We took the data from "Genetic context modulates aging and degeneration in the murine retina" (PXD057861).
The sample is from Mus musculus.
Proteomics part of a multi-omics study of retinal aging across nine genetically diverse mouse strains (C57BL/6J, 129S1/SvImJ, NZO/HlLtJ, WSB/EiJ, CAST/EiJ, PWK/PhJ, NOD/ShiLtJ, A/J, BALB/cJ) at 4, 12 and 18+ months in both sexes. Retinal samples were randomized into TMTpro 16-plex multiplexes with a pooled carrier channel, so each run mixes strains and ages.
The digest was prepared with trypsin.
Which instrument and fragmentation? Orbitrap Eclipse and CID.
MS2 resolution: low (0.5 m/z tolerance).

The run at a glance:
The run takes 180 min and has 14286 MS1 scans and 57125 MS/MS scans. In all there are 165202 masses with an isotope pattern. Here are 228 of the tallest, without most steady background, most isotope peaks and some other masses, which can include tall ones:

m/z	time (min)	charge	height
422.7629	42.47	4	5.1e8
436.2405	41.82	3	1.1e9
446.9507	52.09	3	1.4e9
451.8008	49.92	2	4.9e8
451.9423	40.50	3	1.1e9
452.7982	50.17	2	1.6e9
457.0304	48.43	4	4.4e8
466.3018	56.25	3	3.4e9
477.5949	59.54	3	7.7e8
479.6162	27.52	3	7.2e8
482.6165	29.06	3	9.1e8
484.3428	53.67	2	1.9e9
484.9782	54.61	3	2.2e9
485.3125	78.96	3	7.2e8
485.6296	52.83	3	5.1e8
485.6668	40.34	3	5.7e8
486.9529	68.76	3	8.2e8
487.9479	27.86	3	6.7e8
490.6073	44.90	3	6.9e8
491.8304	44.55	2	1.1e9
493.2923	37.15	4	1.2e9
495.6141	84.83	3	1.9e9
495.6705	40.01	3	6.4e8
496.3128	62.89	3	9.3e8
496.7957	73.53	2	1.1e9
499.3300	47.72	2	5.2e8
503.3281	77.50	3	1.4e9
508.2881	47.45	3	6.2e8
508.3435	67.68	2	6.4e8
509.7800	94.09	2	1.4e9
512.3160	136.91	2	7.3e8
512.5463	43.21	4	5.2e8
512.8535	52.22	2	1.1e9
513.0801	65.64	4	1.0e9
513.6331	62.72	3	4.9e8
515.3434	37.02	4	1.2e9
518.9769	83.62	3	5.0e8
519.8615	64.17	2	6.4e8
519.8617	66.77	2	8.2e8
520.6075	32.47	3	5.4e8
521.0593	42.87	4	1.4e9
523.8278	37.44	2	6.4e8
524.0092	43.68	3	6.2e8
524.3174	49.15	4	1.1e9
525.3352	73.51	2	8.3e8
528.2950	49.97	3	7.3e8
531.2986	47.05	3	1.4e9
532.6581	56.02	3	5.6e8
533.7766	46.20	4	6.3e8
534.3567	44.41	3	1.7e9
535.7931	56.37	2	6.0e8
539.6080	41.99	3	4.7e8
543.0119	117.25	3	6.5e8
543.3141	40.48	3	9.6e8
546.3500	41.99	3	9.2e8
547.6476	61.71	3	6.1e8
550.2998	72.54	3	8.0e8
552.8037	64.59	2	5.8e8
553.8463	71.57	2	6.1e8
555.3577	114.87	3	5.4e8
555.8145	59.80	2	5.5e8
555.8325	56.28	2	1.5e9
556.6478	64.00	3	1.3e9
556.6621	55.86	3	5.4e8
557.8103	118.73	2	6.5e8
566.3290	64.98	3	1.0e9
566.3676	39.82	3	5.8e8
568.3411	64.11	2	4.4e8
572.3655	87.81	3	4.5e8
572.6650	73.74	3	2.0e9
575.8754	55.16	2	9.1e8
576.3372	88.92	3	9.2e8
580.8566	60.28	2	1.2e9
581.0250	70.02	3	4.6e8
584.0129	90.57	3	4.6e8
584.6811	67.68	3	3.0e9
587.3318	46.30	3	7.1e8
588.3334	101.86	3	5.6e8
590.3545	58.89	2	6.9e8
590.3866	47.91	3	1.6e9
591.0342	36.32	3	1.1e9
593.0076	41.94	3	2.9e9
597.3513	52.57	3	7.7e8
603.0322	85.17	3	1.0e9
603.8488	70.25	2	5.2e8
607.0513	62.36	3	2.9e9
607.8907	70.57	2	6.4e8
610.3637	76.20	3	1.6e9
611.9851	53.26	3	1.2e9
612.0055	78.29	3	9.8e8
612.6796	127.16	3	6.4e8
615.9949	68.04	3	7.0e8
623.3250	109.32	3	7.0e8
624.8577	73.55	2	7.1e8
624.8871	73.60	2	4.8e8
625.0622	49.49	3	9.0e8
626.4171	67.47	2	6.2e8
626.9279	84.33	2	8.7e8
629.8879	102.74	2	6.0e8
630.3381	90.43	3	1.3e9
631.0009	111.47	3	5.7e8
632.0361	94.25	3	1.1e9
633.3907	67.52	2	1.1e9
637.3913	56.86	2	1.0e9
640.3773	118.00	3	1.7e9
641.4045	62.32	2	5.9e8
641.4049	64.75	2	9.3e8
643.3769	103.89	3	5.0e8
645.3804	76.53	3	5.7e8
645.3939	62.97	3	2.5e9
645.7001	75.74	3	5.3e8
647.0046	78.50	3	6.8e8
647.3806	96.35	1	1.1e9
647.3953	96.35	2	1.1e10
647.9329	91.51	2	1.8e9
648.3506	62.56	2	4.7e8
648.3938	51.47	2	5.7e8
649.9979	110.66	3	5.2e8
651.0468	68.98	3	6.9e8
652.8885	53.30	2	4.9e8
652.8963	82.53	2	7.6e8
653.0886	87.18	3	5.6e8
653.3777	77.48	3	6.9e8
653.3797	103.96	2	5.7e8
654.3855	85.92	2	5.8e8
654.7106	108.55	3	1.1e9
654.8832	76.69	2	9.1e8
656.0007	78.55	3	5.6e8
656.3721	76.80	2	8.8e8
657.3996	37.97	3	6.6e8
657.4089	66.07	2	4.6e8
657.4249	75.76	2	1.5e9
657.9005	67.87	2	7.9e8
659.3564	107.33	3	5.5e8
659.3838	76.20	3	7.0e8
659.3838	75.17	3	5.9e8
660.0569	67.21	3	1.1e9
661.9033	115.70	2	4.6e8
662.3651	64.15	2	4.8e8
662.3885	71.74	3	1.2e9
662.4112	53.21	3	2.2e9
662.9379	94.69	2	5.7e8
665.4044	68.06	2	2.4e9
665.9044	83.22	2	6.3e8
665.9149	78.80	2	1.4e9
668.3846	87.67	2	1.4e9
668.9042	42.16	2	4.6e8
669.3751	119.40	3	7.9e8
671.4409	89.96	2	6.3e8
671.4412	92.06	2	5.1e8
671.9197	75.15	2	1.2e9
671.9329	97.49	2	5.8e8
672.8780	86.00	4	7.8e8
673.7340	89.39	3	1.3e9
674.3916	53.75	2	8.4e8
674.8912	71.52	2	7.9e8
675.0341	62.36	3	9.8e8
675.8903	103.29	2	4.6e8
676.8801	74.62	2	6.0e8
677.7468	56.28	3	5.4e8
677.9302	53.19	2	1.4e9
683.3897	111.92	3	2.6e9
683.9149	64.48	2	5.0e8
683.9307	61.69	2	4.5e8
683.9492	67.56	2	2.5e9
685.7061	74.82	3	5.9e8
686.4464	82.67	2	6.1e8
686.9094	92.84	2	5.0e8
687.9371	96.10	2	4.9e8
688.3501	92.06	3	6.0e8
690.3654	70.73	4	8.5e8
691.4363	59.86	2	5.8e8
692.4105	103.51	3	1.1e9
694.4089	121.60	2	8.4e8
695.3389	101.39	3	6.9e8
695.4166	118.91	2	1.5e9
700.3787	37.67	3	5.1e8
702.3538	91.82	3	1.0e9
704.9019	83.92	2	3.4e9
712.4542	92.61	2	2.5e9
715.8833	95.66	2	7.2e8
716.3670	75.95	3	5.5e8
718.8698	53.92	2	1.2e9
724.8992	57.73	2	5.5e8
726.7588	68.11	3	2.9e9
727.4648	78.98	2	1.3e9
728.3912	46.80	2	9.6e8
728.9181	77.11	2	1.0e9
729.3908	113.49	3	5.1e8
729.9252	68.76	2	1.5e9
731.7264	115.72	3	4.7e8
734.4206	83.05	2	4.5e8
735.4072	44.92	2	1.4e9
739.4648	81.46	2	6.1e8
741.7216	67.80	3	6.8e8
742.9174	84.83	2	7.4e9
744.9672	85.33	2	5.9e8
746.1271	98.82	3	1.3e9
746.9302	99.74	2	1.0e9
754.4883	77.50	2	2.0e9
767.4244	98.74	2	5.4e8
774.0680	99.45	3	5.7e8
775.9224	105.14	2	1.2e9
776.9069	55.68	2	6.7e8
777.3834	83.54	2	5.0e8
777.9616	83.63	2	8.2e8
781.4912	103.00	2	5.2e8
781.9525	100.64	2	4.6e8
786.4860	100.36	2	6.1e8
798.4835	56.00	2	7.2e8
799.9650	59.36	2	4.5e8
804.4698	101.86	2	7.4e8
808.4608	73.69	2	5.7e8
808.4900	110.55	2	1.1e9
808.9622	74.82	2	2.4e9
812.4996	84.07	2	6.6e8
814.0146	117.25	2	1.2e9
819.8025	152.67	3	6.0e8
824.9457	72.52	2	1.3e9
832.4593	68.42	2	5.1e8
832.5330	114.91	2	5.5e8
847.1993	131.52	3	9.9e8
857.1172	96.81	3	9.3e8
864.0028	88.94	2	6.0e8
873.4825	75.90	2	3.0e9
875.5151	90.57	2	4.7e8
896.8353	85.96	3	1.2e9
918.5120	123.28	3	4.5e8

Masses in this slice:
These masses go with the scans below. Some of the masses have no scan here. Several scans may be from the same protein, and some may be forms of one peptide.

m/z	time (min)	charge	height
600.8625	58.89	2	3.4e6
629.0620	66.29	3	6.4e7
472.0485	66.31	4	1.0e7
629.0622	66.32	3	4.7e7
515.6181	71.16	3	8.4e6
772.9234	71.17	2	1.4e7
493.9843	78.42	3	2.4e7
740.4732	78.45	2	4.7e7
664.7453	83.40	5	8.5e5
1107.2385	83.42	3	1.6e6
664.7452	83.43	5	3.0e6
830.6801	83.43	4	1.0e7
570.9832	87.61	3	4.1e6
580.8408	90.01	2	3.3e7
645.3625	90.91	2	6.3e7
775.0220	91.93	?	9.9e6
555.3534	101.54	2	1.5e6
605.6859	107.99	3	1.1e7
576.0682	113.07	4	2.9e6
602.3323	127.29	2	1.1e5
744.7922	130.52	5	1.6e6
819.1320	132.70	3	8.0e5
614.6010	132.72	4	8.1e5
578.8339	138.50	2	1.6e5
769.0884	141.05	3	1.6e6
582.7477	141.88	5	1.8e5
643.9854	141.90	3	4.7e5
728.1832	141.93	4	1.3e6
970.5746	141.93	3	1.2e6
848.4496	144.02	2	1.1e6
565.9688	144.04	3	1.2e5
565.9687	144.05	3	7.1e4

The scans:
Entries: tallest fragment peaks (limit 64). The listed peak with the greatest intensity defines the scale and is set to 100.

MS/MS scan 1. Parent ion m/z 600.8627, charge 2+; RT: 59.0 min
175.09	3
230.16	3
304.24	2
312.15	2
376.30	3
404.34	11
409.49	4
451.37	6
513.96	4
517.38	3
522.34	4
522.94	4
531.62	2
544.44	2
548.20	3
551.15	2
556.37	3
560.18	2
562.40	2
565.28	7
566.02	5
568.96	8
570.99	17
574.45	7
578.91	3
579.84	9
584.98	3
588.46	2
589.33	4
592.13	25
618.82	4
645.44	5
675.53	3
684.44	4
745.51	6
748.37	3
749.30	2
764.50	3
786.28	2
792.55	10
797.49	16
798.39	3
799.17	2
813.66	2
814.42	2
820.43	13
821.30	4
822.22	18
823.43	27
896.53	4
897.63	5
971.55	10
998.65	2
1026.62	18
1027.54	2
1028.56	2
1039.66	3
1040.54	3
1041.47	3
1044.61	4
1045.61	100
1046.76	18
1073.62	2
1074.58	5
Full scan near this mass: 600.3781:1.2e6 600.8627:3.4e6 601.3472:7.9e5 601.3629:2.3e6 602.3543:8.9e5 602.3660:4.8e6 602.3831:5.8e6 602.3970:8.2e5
Match: (tmtpro)-VLQFPHR
How sure: 85%
Also possible: none in contention
Protein: Grifin (Grifin, Q9D1U0)
Annotation:
y1: 175.09
y2: 312.15
a1: 376.30
b1: 404.34
b2: 517.38
y4: 556.37
parent-18^2+: 592.13
b3: 645.44
y5: 684.44
a4: 764.50
b4: 792.55
y6: 797.49
y6 iso1: 798.39
a6: 998.65
b6: 1026.62
b6 iso1: 1027.54

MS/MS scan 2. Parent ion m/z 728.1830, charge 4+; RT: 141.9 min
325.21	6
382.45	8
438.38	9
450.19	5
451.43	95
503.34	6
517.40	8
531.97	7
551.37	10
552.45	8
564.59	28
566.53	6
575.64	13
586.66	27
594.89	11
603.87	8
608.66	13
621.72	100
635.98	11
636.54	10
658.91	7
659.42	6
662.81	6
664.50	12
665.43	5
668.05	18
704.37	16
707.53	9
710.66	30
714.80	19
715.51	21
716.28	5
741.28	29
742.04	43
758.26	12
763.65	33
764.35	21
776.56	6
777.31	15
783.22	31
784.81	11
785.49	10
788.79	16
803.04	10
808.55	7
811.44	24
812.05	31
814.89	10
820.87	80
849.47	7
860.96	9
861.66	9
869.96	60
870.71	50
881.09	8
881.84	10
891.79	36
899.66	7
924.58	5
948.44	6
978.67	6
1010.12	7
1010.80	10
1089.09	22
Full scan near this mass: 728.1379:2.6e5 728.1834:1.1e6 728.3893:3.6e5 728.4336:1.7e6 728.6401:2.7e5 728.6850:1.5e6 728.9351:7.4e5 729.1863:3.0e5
Match: (tmtpro)-VIFVQGGGSGQFSAVPLNLIGLK(tmtpro)
How sure: 99%
Also possible: none in contention
Protein: Phosphoserine aminotransferase (Psat1, Q99K85)
Annotation:
y1: 451.43
b2: 517.40
y2: 564.59
b9^2+: 575.64
y8^2+: 586.66
y3: 621.72
a3: 636.54
b3: 664.50
b3 iso1: 665.43
b11^2+: 668.05
b4: 763.65
y12^2+: 788.79
b14^2+: 820.87
b15^2+: 869.96
y14^2+: 881.09
b5: 891.79
y15^2+: 924.58
y18^2+: 1010.12
b19^2+: 1089.09

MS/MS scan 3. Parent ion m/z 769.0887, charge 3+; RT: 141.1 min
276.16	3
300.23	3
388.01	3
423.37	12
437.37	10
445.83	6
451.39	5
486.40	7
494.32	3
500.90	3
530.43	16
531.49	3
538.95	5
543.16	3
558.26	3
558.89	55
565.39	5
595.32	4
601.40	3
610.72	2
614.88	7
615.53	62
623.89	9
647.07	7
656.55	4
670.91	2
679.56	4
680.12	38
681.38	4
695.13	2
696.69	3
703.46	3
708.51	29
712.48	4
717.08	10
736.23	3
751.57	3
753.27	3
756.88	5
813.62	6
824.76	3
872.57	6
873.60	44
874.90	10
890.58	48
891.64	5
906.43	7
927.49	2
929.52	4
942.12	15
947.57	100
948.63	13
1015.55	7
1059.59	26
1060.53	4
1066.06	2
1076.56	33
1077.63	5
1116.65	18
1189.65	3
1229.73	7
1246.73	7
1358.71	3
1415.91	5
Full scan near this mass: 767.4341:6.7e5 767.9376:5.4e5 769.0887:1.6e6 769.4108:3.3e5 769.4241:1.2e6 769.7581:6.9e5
Match: (tmtpro)-LIQDVWGIEGPIDAAFTR
How sure: 99%
Also possible: none in contention
Protein: Vitronectin (Vtn, P29788)
Annotation:
y2: 276.16
y3: 423.37
b5^2+: 437.37
y8^2+: 445.83
y4: 494.32
y10^2+: 538.95
b7^2+: 558.89
y5: 565.39
y11^2+: 595.32
b8^2+ or y12-17^2+: 615.53
y12^2+: 623.89
b9-18^2+: 670.91
b9^2+: 680.12
y13^2+: 717.08
b12^2+: 813.62
y8-18: 872.57
b5: 873.60
y8: 890.58
y8 iso1: 891.64
y9-18: 929.52
b15^2+: 942.12
y9: 947.57
y9 iso1: 948.63
b16^2+: 1015.55
b6 or y10-17: 1059.59
y10: 1076.56
y10 iso1: 1077.63
b7: 1116.65
y11: 1189.65
b8: 1229.73
y12: 1246.73
b9: 1358.71
b10: 1415.91

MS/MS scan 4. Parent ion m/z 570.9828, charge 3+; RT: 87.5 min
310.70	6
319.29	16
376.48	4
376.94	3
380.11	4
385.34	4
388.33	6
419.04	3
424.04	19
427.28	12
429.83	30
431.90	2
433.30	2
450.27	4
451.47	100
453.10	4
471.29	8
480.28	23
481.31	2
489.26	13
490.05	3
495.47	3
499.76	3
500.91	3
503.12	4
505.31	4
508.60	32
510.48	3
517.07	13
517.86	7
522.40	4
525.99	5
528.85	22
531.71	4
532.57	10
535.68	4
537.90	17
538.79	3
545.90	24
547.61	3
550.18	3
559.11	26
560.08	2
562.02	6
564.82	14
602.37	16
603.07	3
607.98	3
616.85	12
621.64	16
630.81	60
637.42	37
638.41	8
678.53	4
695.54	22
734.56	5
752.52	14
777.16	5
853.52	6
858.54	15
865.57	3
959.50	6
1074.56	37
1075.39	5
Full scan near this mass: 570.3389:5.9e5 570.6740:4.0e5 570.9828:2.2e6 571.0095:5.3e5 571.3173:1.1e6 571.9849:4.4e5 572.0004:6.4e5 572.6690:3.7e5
Match: (tmtpro)-NLYYTDWK(tmtpro)
How sure: 99%
Also possible: none in contention
Protein: Nidogen-1 (Nid1, P10493)
Annotation:
y2^2+: 319.29
y4^2+: 427.28
b4^2+: 429.83
y1: 451.47
b5-18^2+: 471.29
b5^2+: 480.28
y5^2+: 508.60
b6-18^2+: 528.85
b2: 532.57
b6^2+: 537.90
b7^2+: 630.81
y2: 637.42
y2 iso1: 638.41
b3-17: 678.53
b3: 695.54
y3-18: 734.56
y3: 752.52
y4: 853.52
b4: 858.54
b5: 959.50
b6: 1074.56
b6 iso1: 1075.39

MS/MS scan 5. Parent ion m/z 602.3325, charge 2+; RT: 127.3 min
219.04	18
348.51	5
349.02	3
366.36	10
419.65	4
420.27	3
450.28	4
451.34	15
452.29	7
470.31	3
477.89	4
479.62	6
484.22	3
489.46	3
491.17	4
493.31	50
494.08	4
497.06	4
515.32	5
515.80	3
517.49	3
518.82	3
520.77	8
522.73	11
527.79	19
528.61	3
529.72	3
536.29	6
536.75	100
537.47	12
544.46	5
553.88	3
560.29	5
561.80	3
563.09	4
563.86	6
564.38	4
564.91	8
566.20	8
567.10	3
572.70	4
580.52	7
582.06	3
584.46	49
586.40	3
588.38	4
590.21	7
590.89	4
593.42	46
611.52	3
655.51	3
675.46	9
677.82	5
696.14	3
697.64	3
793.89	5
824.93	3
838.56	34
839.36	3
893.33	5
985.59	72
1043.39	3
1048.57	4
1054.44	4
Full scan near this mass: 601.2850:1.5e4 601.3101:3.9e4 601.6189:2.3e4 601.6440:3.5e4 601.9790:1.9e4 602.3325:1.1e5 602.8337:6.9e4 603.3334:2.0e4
Match: (tmtpro)-LAADYFSL
How sure: 95%
Also possible: none in contention
Protein: Leucine-rich repeat-containing protein 14 (Lrrc14, Q8VC16)
Annotation:
y2: 219.04
y3: 366.36
b2: 489.46
b3: 560.29
parent-18^2+: 593.42
b4: 675.46
b5: 838.56
b6: 985.59

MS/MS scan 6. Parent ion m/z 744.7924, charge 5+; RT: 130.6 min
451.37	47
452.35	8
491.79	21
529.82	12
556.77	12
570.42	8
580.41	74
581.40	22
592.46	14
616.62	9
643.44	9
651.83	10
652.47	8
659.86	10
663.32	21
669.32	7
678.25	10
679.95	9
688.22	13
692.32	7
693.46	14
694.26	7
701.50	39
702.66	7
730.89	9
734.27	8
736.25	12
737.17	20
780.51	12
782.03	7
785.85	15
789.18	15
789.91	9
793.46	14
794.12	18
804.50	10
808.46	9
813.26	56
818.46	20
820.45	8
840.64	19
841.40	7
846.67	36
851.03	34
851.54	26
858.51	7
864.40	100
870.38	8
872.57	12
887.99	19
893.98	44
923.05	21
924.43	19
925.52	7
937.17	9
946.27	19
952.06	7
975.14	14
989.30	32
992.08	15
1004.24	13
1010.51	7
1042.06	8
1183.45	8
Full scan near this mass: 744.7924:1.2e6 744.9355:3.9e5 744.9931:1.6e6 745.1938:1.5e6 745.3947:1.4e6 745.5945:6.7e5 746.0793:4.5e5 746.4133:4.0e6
Match: (tmtpro)-EK(tmtpro)LC(cam)YVALDFEQEMATAASSSSLEK(tmtpro)
How sure: 99%
Also possible: none in contention
Protein: Actin, cytoplasmic 2 (Actg1, P63260) (or a close relative)
Annotation:
y1: 451.37
y1 iso1: 452.35
y8^2+: 556.77
b4^2+: 570.42
y2: 580.41
y2 iso1: 581.40
y9^2+: 592.46
b5^2+: 651.83
y3: 693.46
y3 iso1: 694.26
b6^2+: 701.50
b7^2+: 737.17
y4: 780.51
b8^2+: 793.46
y13^2+: 808.46
b9^2+: 851.03
y14^2+: 872.57
b10^2+: 924.43
y15^2+: 937.17
b11^2+: 989.30
y16^2+: 1010.51

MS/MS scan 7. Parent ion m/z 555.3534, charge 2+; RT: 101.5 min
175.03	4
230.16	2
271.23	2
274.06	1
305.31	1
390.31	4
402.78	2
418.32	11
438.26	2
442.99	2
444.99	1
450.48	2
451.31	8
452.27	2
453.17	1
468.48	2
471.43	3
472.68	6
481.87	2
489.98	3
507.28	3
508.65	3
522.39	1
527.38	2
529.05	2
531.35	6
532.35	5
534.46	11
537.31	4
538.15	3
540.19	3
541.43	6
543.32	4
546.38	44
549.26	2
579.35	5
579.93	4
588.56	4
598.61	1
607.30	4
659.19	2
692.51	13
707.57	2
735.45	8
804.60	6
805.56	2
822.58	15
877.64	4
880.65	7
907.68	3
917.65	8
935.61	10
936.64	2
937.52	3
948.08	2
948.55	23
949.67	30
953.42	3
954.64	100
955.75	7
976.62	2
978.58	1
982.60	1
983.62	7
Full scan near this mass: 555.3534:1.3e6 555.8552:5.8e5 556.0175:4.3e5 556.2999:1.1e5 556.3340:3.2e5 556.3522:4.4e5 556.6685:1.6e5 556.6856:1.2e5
Match: (tmtpro)-LLGFSLR
How sure: 98%
Also possible: none in contention
Protein: Phosphoserine aminotransferase (Psat1, Q99K85) (or a close relative)
Annotation:
y1: 175.03
a1: 390.31
b1: 418.32
b2: 531.35
parent-18^2+: 546.38
y5: 579.35
b3: 588.56
y6: 692.51
b4: 735.45
b5-18: 804.60
b5-18 iso1: 805.56
b5: 822.58
a6: 907.68
b6-18: 917.65
b6: 935.61
b6 iso1: 936.64

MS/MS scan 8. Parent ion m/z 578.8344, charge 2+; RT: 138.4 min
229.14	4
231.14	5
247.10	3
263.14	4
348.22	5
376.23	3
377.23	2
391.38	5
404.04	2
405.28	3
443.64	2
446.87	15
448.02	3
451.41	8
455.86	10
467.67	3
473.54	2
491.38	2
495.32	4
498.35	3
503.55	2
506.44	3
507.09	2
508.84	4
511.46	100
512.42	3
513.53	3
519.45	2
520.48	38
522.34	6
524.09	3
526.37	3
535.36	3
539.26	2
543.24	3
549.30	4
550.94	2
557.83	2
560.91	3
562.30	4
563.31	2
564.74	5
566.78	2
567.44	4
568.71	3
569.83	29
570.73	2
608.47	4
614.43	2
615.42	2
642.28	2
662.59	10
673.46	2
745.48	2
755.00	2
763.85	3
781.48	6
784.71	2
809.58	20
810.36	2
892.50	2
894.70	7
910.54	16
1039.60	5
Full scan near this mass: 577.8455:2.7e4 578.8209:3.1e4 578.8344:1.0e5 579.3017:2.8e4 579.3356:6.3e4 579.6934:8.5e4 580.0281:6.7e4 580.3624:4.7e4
Match: (tmtpro)-MLLFTEV
How sure: 98%
Also possible: none in contention
Protein: Rab GDP dissociation inhibitor beta (Gdi2, Q61598)
Annotation:
y2-18: 229.14
y2: 247.10
y3: 348.22
y4: 495.32
b2: 549.30
parent-18^2+: 569.83
y5: 608.47
b3: 662.59
b4: 809.58
b5: 910.54
b6: 1039.60

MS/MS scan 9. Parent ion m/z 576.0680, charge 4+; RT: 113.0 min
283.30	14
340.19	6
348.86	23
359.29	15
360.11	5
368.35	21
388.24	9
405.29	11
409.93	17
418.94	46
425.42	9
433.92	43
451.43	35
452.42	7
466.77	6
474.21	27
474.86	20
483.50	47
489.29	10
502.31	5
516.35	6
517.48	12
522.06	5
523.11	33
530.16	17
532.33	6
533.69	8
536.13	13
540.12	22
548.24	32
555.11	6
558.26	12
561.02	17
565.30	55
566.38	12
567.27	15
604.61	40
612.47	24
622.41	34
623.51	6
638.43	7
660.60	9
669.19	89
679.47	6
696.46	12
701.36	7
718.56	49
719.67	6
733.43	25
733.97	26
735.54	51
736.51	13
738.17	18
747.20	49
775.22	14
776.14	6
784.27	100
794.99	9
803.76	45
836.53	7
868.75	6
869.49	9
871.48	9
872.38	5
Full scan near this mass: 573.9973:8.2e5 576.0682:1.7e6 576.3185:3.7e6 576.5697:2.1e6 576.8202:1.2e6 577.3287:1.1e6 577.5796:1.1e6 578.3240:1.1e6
Match: (tmtpro)-SETITEEELVGLMNK(tmtpro)
How sure: 99%
Also possible: none in contention
Protein: Carbonyl reductase [NADPH] 1 (Cbr1, P48758)
Annotation:
y2^2+: 283.30
y3^2+: 348.86
y4^2+: 405.29
y5^2+: 433.92
y1: 451.43
y1 iso1: 452.42
y6^2+ or b6^2+: 483.50
y7^2+: 540.12
b7^2+: 548.24
y2: 565.30
y2 iso1: 566.38
y8^2+: 604.61
b8^2+: 612.47
b3: 622.41
b3 iso1: 623.51
y9^2+ or b9^2+: 669.19
y3-17: 679.47
y3: 696.46
b10^2+: 718.56
y10^2+: 733.43
b4: 735.54
b4 iso1: 736.51
b11-18^2+: 738.17
b11^2+: 747.20
y11^2+: 784.27
b12^2+: 803.76
b5: 836.53

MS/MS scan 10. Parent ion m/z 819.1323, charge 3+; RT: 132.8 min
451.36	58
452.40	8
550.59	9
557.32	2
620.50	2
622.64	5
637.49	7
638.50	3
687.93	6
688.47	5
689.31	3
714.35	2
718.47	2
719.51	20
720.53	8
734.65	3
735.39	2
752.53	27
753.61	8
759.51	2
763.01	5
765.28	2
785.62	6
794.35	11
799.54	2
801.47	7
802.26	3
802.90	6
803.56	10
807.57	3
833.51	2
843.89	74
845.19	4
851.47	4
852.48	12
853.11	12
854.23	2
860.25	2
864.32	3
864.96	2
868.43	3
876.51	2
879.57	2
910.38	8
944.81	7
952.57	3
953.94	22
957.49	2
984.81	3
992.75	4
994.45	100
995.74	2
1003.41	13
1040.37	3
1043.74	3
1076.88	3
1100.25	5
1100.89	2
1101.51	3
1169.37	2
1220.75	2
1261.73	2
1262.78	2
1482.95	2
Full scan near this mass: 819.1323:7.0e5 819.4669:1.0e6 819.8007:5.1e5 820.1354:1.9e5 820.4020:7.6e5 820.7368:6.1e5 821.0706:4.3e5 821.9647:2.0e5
Match: (tmtpro)-LMAVPNLSMLETVDSVK(tmtpro)
How sure: 99%
Also possible: none in contention
Protein: Pyridoxal phosphate homeostasis protein (Plpbp, Q9Z2Y8)
Annotation:
y1: 451.36
y1 iso1: 452.40
y2: 550.59
y3: 637.49
y3 iso1: 638.50
b10^2+: 687.93
b4: 719.51
b4 iso1: 720.53
y4: 752.53
y4 iso1: 753.61
b12-18^2+ or b12-17^2+: 794.35
b13-18^2+: 843.89
b13^2+: 852.48
y6: 952.57
y15^2+ or b15^2+: 953.94
b16-18^2+: 994.45
b16^2+: 1003.41
b7: 1043.74
b9: 1261.73

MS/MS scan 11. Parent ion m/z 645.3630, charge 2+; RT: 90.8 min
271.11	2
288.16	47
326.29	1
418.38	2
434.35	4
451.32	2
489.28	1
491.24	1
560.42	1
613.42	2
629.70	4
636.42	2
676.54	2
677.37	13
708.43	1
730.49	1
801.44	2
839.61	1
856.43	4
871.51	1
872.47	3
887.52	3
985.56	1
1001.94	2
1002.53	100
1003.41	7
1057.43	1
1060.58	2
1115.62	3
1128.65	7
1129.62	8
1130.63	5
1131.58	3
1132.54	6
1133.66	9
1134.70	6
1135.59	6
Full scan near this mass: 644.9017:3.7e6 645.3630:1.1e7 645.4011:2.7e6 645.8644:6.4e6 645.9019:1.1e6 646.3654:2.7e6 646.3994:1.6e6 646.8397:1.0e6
Match: (tmtpro)-EGWPLDIR
How sure: 99%
Also possible: none in contention
Protein: Aconitate hydratase, mitochondrial (Aco2, Q99KI0)
Annotation:
y2-17: 271.11
y2: 288.16
b1: 434.35
y5: 613.42
parent-18^2+: 636.42
b3: 677.37
y7: 856.43
b5: 887.52
b6: 1002.53
b6 iso1: 1003.41
b7: 1115.62

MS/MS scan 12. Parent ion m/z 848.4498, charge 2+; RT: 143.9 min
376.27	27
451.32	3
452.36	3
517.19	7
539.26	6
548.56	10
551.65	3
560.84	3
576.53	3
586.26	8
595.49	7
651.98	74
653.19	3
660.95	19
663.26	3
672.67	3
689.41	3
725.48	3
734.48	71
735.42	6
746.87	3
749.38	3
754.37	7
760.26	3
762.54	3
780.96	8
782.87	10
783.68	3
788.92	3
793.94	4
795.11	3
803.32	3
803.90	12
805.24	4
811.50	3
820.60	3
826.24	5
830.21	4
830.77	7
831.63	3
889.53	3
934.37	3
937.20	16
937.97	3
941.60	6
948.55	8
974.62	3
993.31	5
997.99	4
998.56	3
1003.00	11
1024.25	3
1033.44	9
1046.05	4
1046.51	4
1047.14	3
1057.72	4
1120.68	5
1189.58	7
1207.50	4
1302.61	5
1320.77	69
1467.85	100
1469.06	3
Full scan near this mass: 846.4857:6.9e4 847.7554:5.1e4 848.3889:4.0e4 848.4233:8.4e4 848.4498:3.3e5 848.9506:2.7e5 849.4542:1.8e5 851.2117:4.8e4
Match: (tmtpro)-WGQEEVSSIFPL
How sure: 99%
Also possible: none in contention
Protein: Grifin (Grifin, Q9D1U0)
Annotation:
y3: 376.27
b2: 548.56
y5: 576.53
y7: 762.54
b6: 1033.44
b7: 1120.68
b8-18: 1189.58
b9: 1320.77
b10: 1467.85

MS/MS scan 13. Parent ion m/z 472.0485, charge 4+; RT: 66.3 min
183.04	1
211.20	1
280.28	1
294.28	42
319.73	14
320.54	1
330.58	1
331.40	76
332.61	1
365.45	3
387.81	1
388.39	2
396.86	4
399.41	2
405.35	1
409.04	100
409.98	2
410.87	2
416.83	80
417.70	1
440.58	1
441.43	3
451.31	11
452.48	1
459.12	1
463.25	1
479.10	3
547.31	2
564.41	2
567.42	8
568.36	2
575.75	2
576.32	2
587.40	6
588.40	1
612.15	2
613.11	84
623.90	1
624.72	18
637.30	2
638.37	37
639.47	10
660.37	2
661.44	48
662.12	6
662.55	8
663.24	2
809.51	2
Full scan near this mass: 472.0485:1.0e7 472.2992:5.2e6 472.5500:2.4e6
Match: (tmtpro)-DFAPGK(tmtpro)PLK(tmtpro)
How sure: 99%
Also possible: none in contention
Protein: Aconitate hydratase, mitochondrial (Aco2, Q99KI0)
Annotation:
b3^2+: 319.73
y3^2+: 331.40
y4^3+: 365.45
b5^2+: 396.86
y6^3+: 416.83
y1: 451.31
y1 iso1: 452.48
y2: 564.41
y5^2+: 575.75
b6^2+: 613.11
y6^2+: 624.72
b3: 638.37
b3 iso1: 639.47
y3: 661.44

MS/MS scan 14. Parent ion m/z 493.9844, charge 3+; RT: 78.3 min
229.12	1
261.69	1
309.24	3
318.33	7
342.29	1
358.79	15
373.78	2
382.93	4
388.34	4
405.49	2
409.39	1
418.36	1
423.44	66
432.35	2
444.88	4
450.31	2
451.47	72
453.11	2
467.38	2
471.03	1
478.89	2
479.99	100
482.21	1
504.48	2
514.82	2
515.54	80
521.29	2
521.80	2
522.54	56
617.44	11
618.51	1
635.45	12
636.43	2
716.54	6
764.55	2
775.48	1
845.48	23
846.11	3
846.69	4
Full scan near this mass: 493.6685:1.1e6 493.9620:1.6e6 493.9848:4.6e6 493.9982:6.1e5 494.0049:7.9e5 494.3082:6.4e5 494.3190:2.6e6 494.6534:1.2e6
Match: (tmtpro)-LAQVELAK(tmtpro)
How sure: 99%
Also possible: none in contention
Protein: Grifin (Grifin, Q9D1U0)
Annotation:
y3^2+: 318.33
b4^2+: 358.79
y4^2+: 382.93
b5^2+: 423.44
y5^2+: 432.35
y1: 451.47
b6^2+: 479.99
b7^2+: 515.54
y2: 522.54
b3: 617.44
b3 iso1: 618.51
y3: 635.45
y3 iso1: 636.43
b4: 716.54
y4: 764.55
b5: 845.48

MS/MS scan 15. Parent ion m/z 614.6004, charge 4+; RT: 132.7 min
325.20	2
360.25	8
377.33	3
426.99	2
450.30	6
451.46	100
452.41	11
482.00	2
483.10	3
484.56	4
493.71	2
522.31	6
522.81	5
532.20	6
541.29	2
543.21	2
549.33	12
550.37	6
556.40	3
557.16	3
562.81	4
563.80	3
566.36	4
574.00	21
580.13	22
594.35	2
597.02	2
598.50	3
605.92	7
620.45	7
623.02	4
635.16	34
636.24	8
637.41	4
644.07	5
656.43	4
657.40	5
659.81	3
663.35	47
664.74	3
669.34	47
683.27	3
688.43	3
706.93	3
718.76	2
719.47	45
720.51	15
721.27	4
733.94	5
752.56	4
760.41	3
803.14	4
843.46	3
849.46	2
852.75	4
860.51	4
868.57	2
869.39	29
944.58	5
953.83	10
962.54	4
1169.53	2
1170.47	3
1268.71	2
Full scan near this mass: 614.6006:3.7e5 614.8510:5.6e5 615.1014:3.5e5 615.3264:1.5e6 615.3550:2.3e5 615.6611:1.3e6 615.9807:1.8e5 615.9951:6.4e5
Match: (tmtpro)-LMAVPNLSMLETVDSVK(tmtpro)
How sure: 99%
Also possible: none in contention
Protein: Pyridoxal phosphate homeostasis protein (Plpbp, Q9Z2Y8)
Annotation:
b4^2+: 360.25
y1: 451.46
y1 iso1: 452.41
y7^2+: 541.29
b2: 549.33
y9^2+: 663.35
y10^2+: 706.93
b4: 719.47
b4 iso1: 720.51
y13^2+: 869.39
b15^2+ or y15^2+: 953.83

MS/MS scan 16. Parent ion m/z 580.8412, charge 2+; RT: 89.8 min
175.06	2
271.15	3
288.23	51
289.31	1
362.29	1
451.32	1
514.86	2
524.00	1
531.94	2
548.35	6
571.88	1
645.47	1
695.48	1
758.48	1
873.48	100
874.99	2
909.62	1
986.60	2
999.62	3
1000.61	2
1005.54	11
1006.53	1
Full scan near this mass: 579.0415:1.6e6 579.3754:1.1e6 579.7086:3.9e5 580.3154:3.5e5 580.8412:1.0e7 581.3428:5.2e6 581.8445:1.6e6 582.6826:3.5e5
Relative to scan 11, the neutral mass is about 129.04 Da lighter. Recurring here: scan 11's y2. Shifted by that mass: that scan's b3 to 548.35 (b2 here), b5 to 758.48 (b4 here), b6 to 873.48 (b5 here), b7 to 986.60 (b6 here).
Match: (tmtpro)-GWPLDIR
How sure: 99%
Also possible: none in contention
Protein: Aconitate hydratase, mitochondrial (Aco2, Q99KI0)
Annotation:
y1: 175.06
y2-17: 271.15
y2: 288.23
b1: 362.29
b2: 548.35
b4: 758.48
b5: 873.48
b6: 986.60

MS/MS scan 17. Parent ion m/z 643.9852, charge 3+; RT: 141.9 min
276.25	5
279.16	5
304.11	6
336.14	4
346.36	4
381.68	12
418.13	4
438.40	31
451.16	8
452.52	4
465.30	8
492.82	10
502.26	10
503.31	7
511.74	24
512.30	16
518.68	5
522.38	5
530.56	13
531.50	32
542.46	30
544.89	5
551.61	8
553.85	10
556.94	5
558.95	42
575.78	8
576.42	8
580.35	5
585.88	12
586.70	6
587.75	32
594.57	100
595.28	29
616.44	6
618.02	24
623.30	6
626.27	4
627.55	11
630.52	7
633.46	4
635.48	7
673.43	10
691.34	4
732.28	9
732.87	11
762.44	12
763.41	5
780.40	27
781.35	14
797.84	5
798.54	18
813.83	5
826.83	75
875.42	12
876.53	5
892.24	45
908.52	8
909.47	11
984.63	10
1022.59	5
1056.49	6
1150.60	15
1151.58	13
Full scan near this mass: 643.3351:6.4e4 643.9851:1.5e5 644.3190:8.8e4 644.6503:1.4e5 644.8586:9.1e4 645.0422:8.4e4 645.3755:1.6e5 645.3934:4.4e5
Match: (tmtpro)-C(cam)PEALFQPSFLGME
How sure: 90%
Also possible: none in contention
Protein: Actin, cytoplasmic 2 (Actg1, P63260) (or a close relative)
Annotation:
y2: 279.16
y3: 336.14
b5^2+: 438.40
b1: 465.30
b3-18: 673.43
b3: 691.34
b4: 762.44
b4 iso1: 763.41
y7: 780.40
y7 iso1: 781.35
b12^2+: 826.83
b5: 875.42
b5 iso1: 876.53
b13^2+: 892.24
y8: 908.52
b6: 1022.59
b7: 1150.60
b7 iso1: 1151.58

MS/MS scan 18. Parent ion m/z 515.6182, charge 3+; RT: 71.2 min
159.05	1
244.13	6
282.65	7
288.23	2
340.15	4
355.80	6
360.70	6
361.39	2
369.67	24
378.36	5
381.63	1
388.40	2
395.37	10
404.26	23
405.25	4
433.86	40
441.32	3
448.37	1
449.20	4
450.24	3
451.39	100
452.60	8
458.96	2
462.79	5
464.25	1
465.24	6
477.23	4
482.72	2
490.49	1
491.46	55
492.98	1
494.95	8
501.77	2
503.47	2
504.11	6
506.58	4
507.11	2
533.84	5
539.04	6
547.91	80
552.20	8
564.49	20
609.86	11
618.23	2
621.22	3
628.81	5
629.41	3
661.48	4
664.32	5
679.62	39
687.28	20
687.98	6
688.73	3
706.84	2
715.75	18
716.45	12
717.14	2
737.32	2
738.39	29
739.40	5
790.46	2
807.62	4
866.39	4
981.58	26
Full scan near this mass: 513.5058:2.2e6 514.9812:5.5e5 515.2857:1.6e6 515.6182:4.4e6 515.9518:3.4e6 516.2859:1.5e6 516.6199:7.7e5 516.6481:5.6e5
Match: (tmtpro)-C(cam)SWQDLK(tmtpro)
How sure: 90%
Also possible: none in contention
Protein: Serine/arginine-rich splicing factor 4 (Srsf4, Q8VE97) (or a close relative)
Annotation:
b3^2+: 369.67
y4-18^2+: 395.37
y4^2+: 404.26
b4^2+: 433.86
y1: 451.39
b1: 465.24
b5^2+: 491.46
b6^2+: 547.91
b2: 552.20
y2: 564.49
y3-18: 661.48
y3: 679.62
b3: 738.39
b3 iso1: 739.40
y4: 807.62
b4: 866.39
b5: 981.58

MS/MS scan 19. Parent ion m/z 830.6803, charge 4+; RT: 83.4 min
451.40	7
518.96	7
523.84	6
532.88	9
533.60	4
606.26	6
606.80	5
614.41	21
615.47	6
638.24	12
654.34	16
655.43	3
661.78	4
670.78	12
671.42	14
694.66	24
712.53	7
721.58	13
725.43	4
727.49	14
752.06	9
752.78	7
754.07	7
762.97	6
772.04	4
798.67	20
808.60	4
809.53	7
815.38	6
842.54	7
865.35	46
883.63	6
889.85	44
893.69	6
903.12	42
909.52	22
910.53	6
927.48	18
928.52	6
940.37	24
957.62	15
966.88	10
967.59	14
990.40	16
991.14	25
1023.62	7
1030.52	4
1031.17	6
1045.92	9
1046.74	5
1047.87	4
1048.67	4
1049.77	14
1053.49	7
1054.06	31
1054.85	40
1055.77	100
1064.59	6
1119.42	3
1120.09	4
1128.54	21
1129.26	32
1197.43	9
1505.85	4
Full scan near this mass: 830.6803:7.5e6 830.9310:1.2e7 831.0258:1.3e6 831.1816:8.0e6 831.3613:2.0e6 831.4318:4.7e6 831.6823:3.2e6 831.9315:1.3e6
Match: (tmtpro)-AYDATTHFETTC(cam)DDIK(tmtpro)DIYK(tmtpro)
How sure: 99%
Also possible: none in contention
Protein: Rab GDP dissociation inhibitor beta (Gdi2, Q61598)
Annotation:
y1: 451.40
b7^2+: 532.88
y2: 614.41
y2 iso1: 615.47
y5^2+: 638.24
b3: 654.34
b3 iso1: 655.43
b9^2+: 670.78
y6^2+: 694.66
b10-18^2+: 712.53
b10^2+: 721.58
b4: 725.43
y3: 727.49
y7^2+: 752.06
b11-18^2+: 762.97
b11^2+: 772.04
y14^3+: 798.67
y4: 842.54
b17^3+: 865.35
y17^3+ or y9^2+: 889.85
b18^3+: 903.12
b13^2+ or b6-18: 909.52
b6: 927.48
b6 iso1: 928.52
y10^2+: 940.37
b14^2+: 966.88
y11^2+: 990.40
b15^2+: 1023.62
y12^2+: 1054.85
b7: 1064.59
y13^2+: 1128.54
y14^2+: 1197.43

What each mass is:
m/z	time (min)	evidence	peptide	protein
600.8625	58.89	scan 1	(tmtpro)-VLQFPHR	Grifin
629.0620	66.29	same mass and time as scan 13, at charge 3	(tmtpro)-DFAPGK(tmtpro)PLK(tmtpro)	Aco2
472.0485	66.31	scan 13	(tmtpro)-DFAPGK(tmtpro)PLK(tmtpro)	Aco2
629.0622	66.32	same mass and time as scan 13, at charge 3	(tmtpro)-DFAPGK(tmtpro)PLK(tmtpro)	Aco2
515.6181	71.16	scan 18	(tmtpro)-C(cam)SWQDLK(tmtpro)	Srsf4 (or a close relative)
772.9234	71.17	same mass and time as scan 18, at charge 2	(tmtpro)-C(cam)SWQDLK(tmtpro)	Srsf4 (or a close relative)
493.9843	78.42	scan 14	(tmtpro)-LAQVELAK(tmtpro)	Grifin
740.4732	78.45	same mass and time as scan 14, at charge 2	(tmtpro)-LAQVELAK(tmtpro)	Grifin
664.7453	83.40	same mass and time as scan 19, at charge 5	(tmtpro)-AYDATTHFETTC(cam)DDIK(tmtpro)DIYK(tmtpro)	Gdi2
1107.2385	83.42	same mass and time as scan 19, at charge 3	(tmtpro)-AYDATTHFETTC(cam)DDIK(tmtpro)DIYK(tmtpro)	Gdi2
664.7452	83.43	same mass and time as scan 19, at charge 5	(tmtpro)-AYDATTHFETTC(cam)DDIK(tmtpro)DIYK(tmtpro)	Gdi2
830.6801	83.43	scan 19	(tmtpro)-AYDATTHFETTC(cam)DDIK(tmtpro)DIYK(tmtpro)	Gdi2
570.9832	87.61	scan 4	(tmtpro)-NLYYTDWK(tmtpro)	Nid1
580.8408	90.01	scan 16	(tmtpro)-GWPLDIR	Aco2
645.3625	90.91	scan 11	(tmtpro)-EGWPLDIR	Aco2
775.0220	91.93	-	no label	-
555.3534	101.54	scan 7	(tmtpro)-LLGFSLR	Psat1 (or a close relative)
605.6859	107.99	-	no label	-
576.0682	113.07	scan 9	(tmtpro)-SETITEEELVGLMNK(tmtpro)	Cbr1
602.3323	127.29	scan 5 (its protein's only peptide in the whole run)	(tmtpro)-LAADYFSL	Lrrc14 (rests on one peptide)
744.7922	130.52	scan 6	(tmtpro)-EK(tmtpro)LC(cam)YVALDFEQEMATAASSSSLEK(tmtpro)	Actg1 (or a close relative)
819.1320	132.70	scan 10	(tmtpro)-LMAVPNLSMLETVDSVK(tmtpro)	Plpbp
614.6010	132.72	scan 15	(tmtpro)-LMAVPNLSMLETVDSVK(tmtpro)	Plpbp
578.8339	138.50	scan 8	(tmtpro)-MLLFTEV	Gdi2
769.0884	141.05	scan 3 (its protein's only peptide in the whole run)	(tmtpro)-LIQDVWGIEGPIDAAFTR	Vtn (rests on one peptide)
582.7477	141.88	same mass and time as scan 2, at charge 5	(tmtpro)-VIFVQGGGSGQFSAVPLNLIGLK(tmtpro)	Psat1
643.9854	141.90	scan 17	(tmtpro)-C(cam)PEALFQPSFLGME	Actg1 (or a close relative)
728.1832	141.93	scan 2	(tmtpro)-VIFVQGGGSGQFSAVPLNLIGLK(tmtpro)	Psat1
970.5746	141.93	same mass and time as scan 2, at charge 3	(tmtpro)-VIFVQGGGSGQFSAVPLNLIGLK(tmtpro)	Psat1
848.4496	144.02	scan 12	(tmtpro)-WGQEEVSSIFPL	Grifin
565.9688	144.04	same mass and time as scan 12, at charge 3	(tmtpro)-WGQEEVSSIFPL	Grifin
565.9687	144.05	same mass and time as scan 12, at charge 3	(tmtpro)-WGQEEVSSIFPL	Grifin

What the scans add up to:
- Scans 1, 12 and 14: 3 peptides of Grifin (Grifin, Q9D1U0). These scans cover residues 66-77, 103-109 and 127-134 of its 144 residues.
- Scans 2 and 7: 2 peptides of Phosphoserine aminotransferase (Psat1, Q99K85). These scans cover residues 72-94 and 216-222 of its 370 residues. 1 of the peptides could also come from a close relative.
- Scans 6 and 17: 2 peptides of Actin, cytoplasmic 2 (Actg1, P63260). These scans cover residues 214-238 and 257-270 of its 375 residues. Each could also come from a close relative.
- Scans 8 and 19: 2 peptides of Rab GDP dissociation inhibitor beta (Gdi2, Q61598). These scans cover residues 90-96 and 403-422 of its 445 residues.
- Scans 11, 13 and 16: 3 peptides of Aconitate hydratase, mitochondrial (Aco2, Q99KI0). These scans cover residues 371-378 and 731-739 of its 780 residues.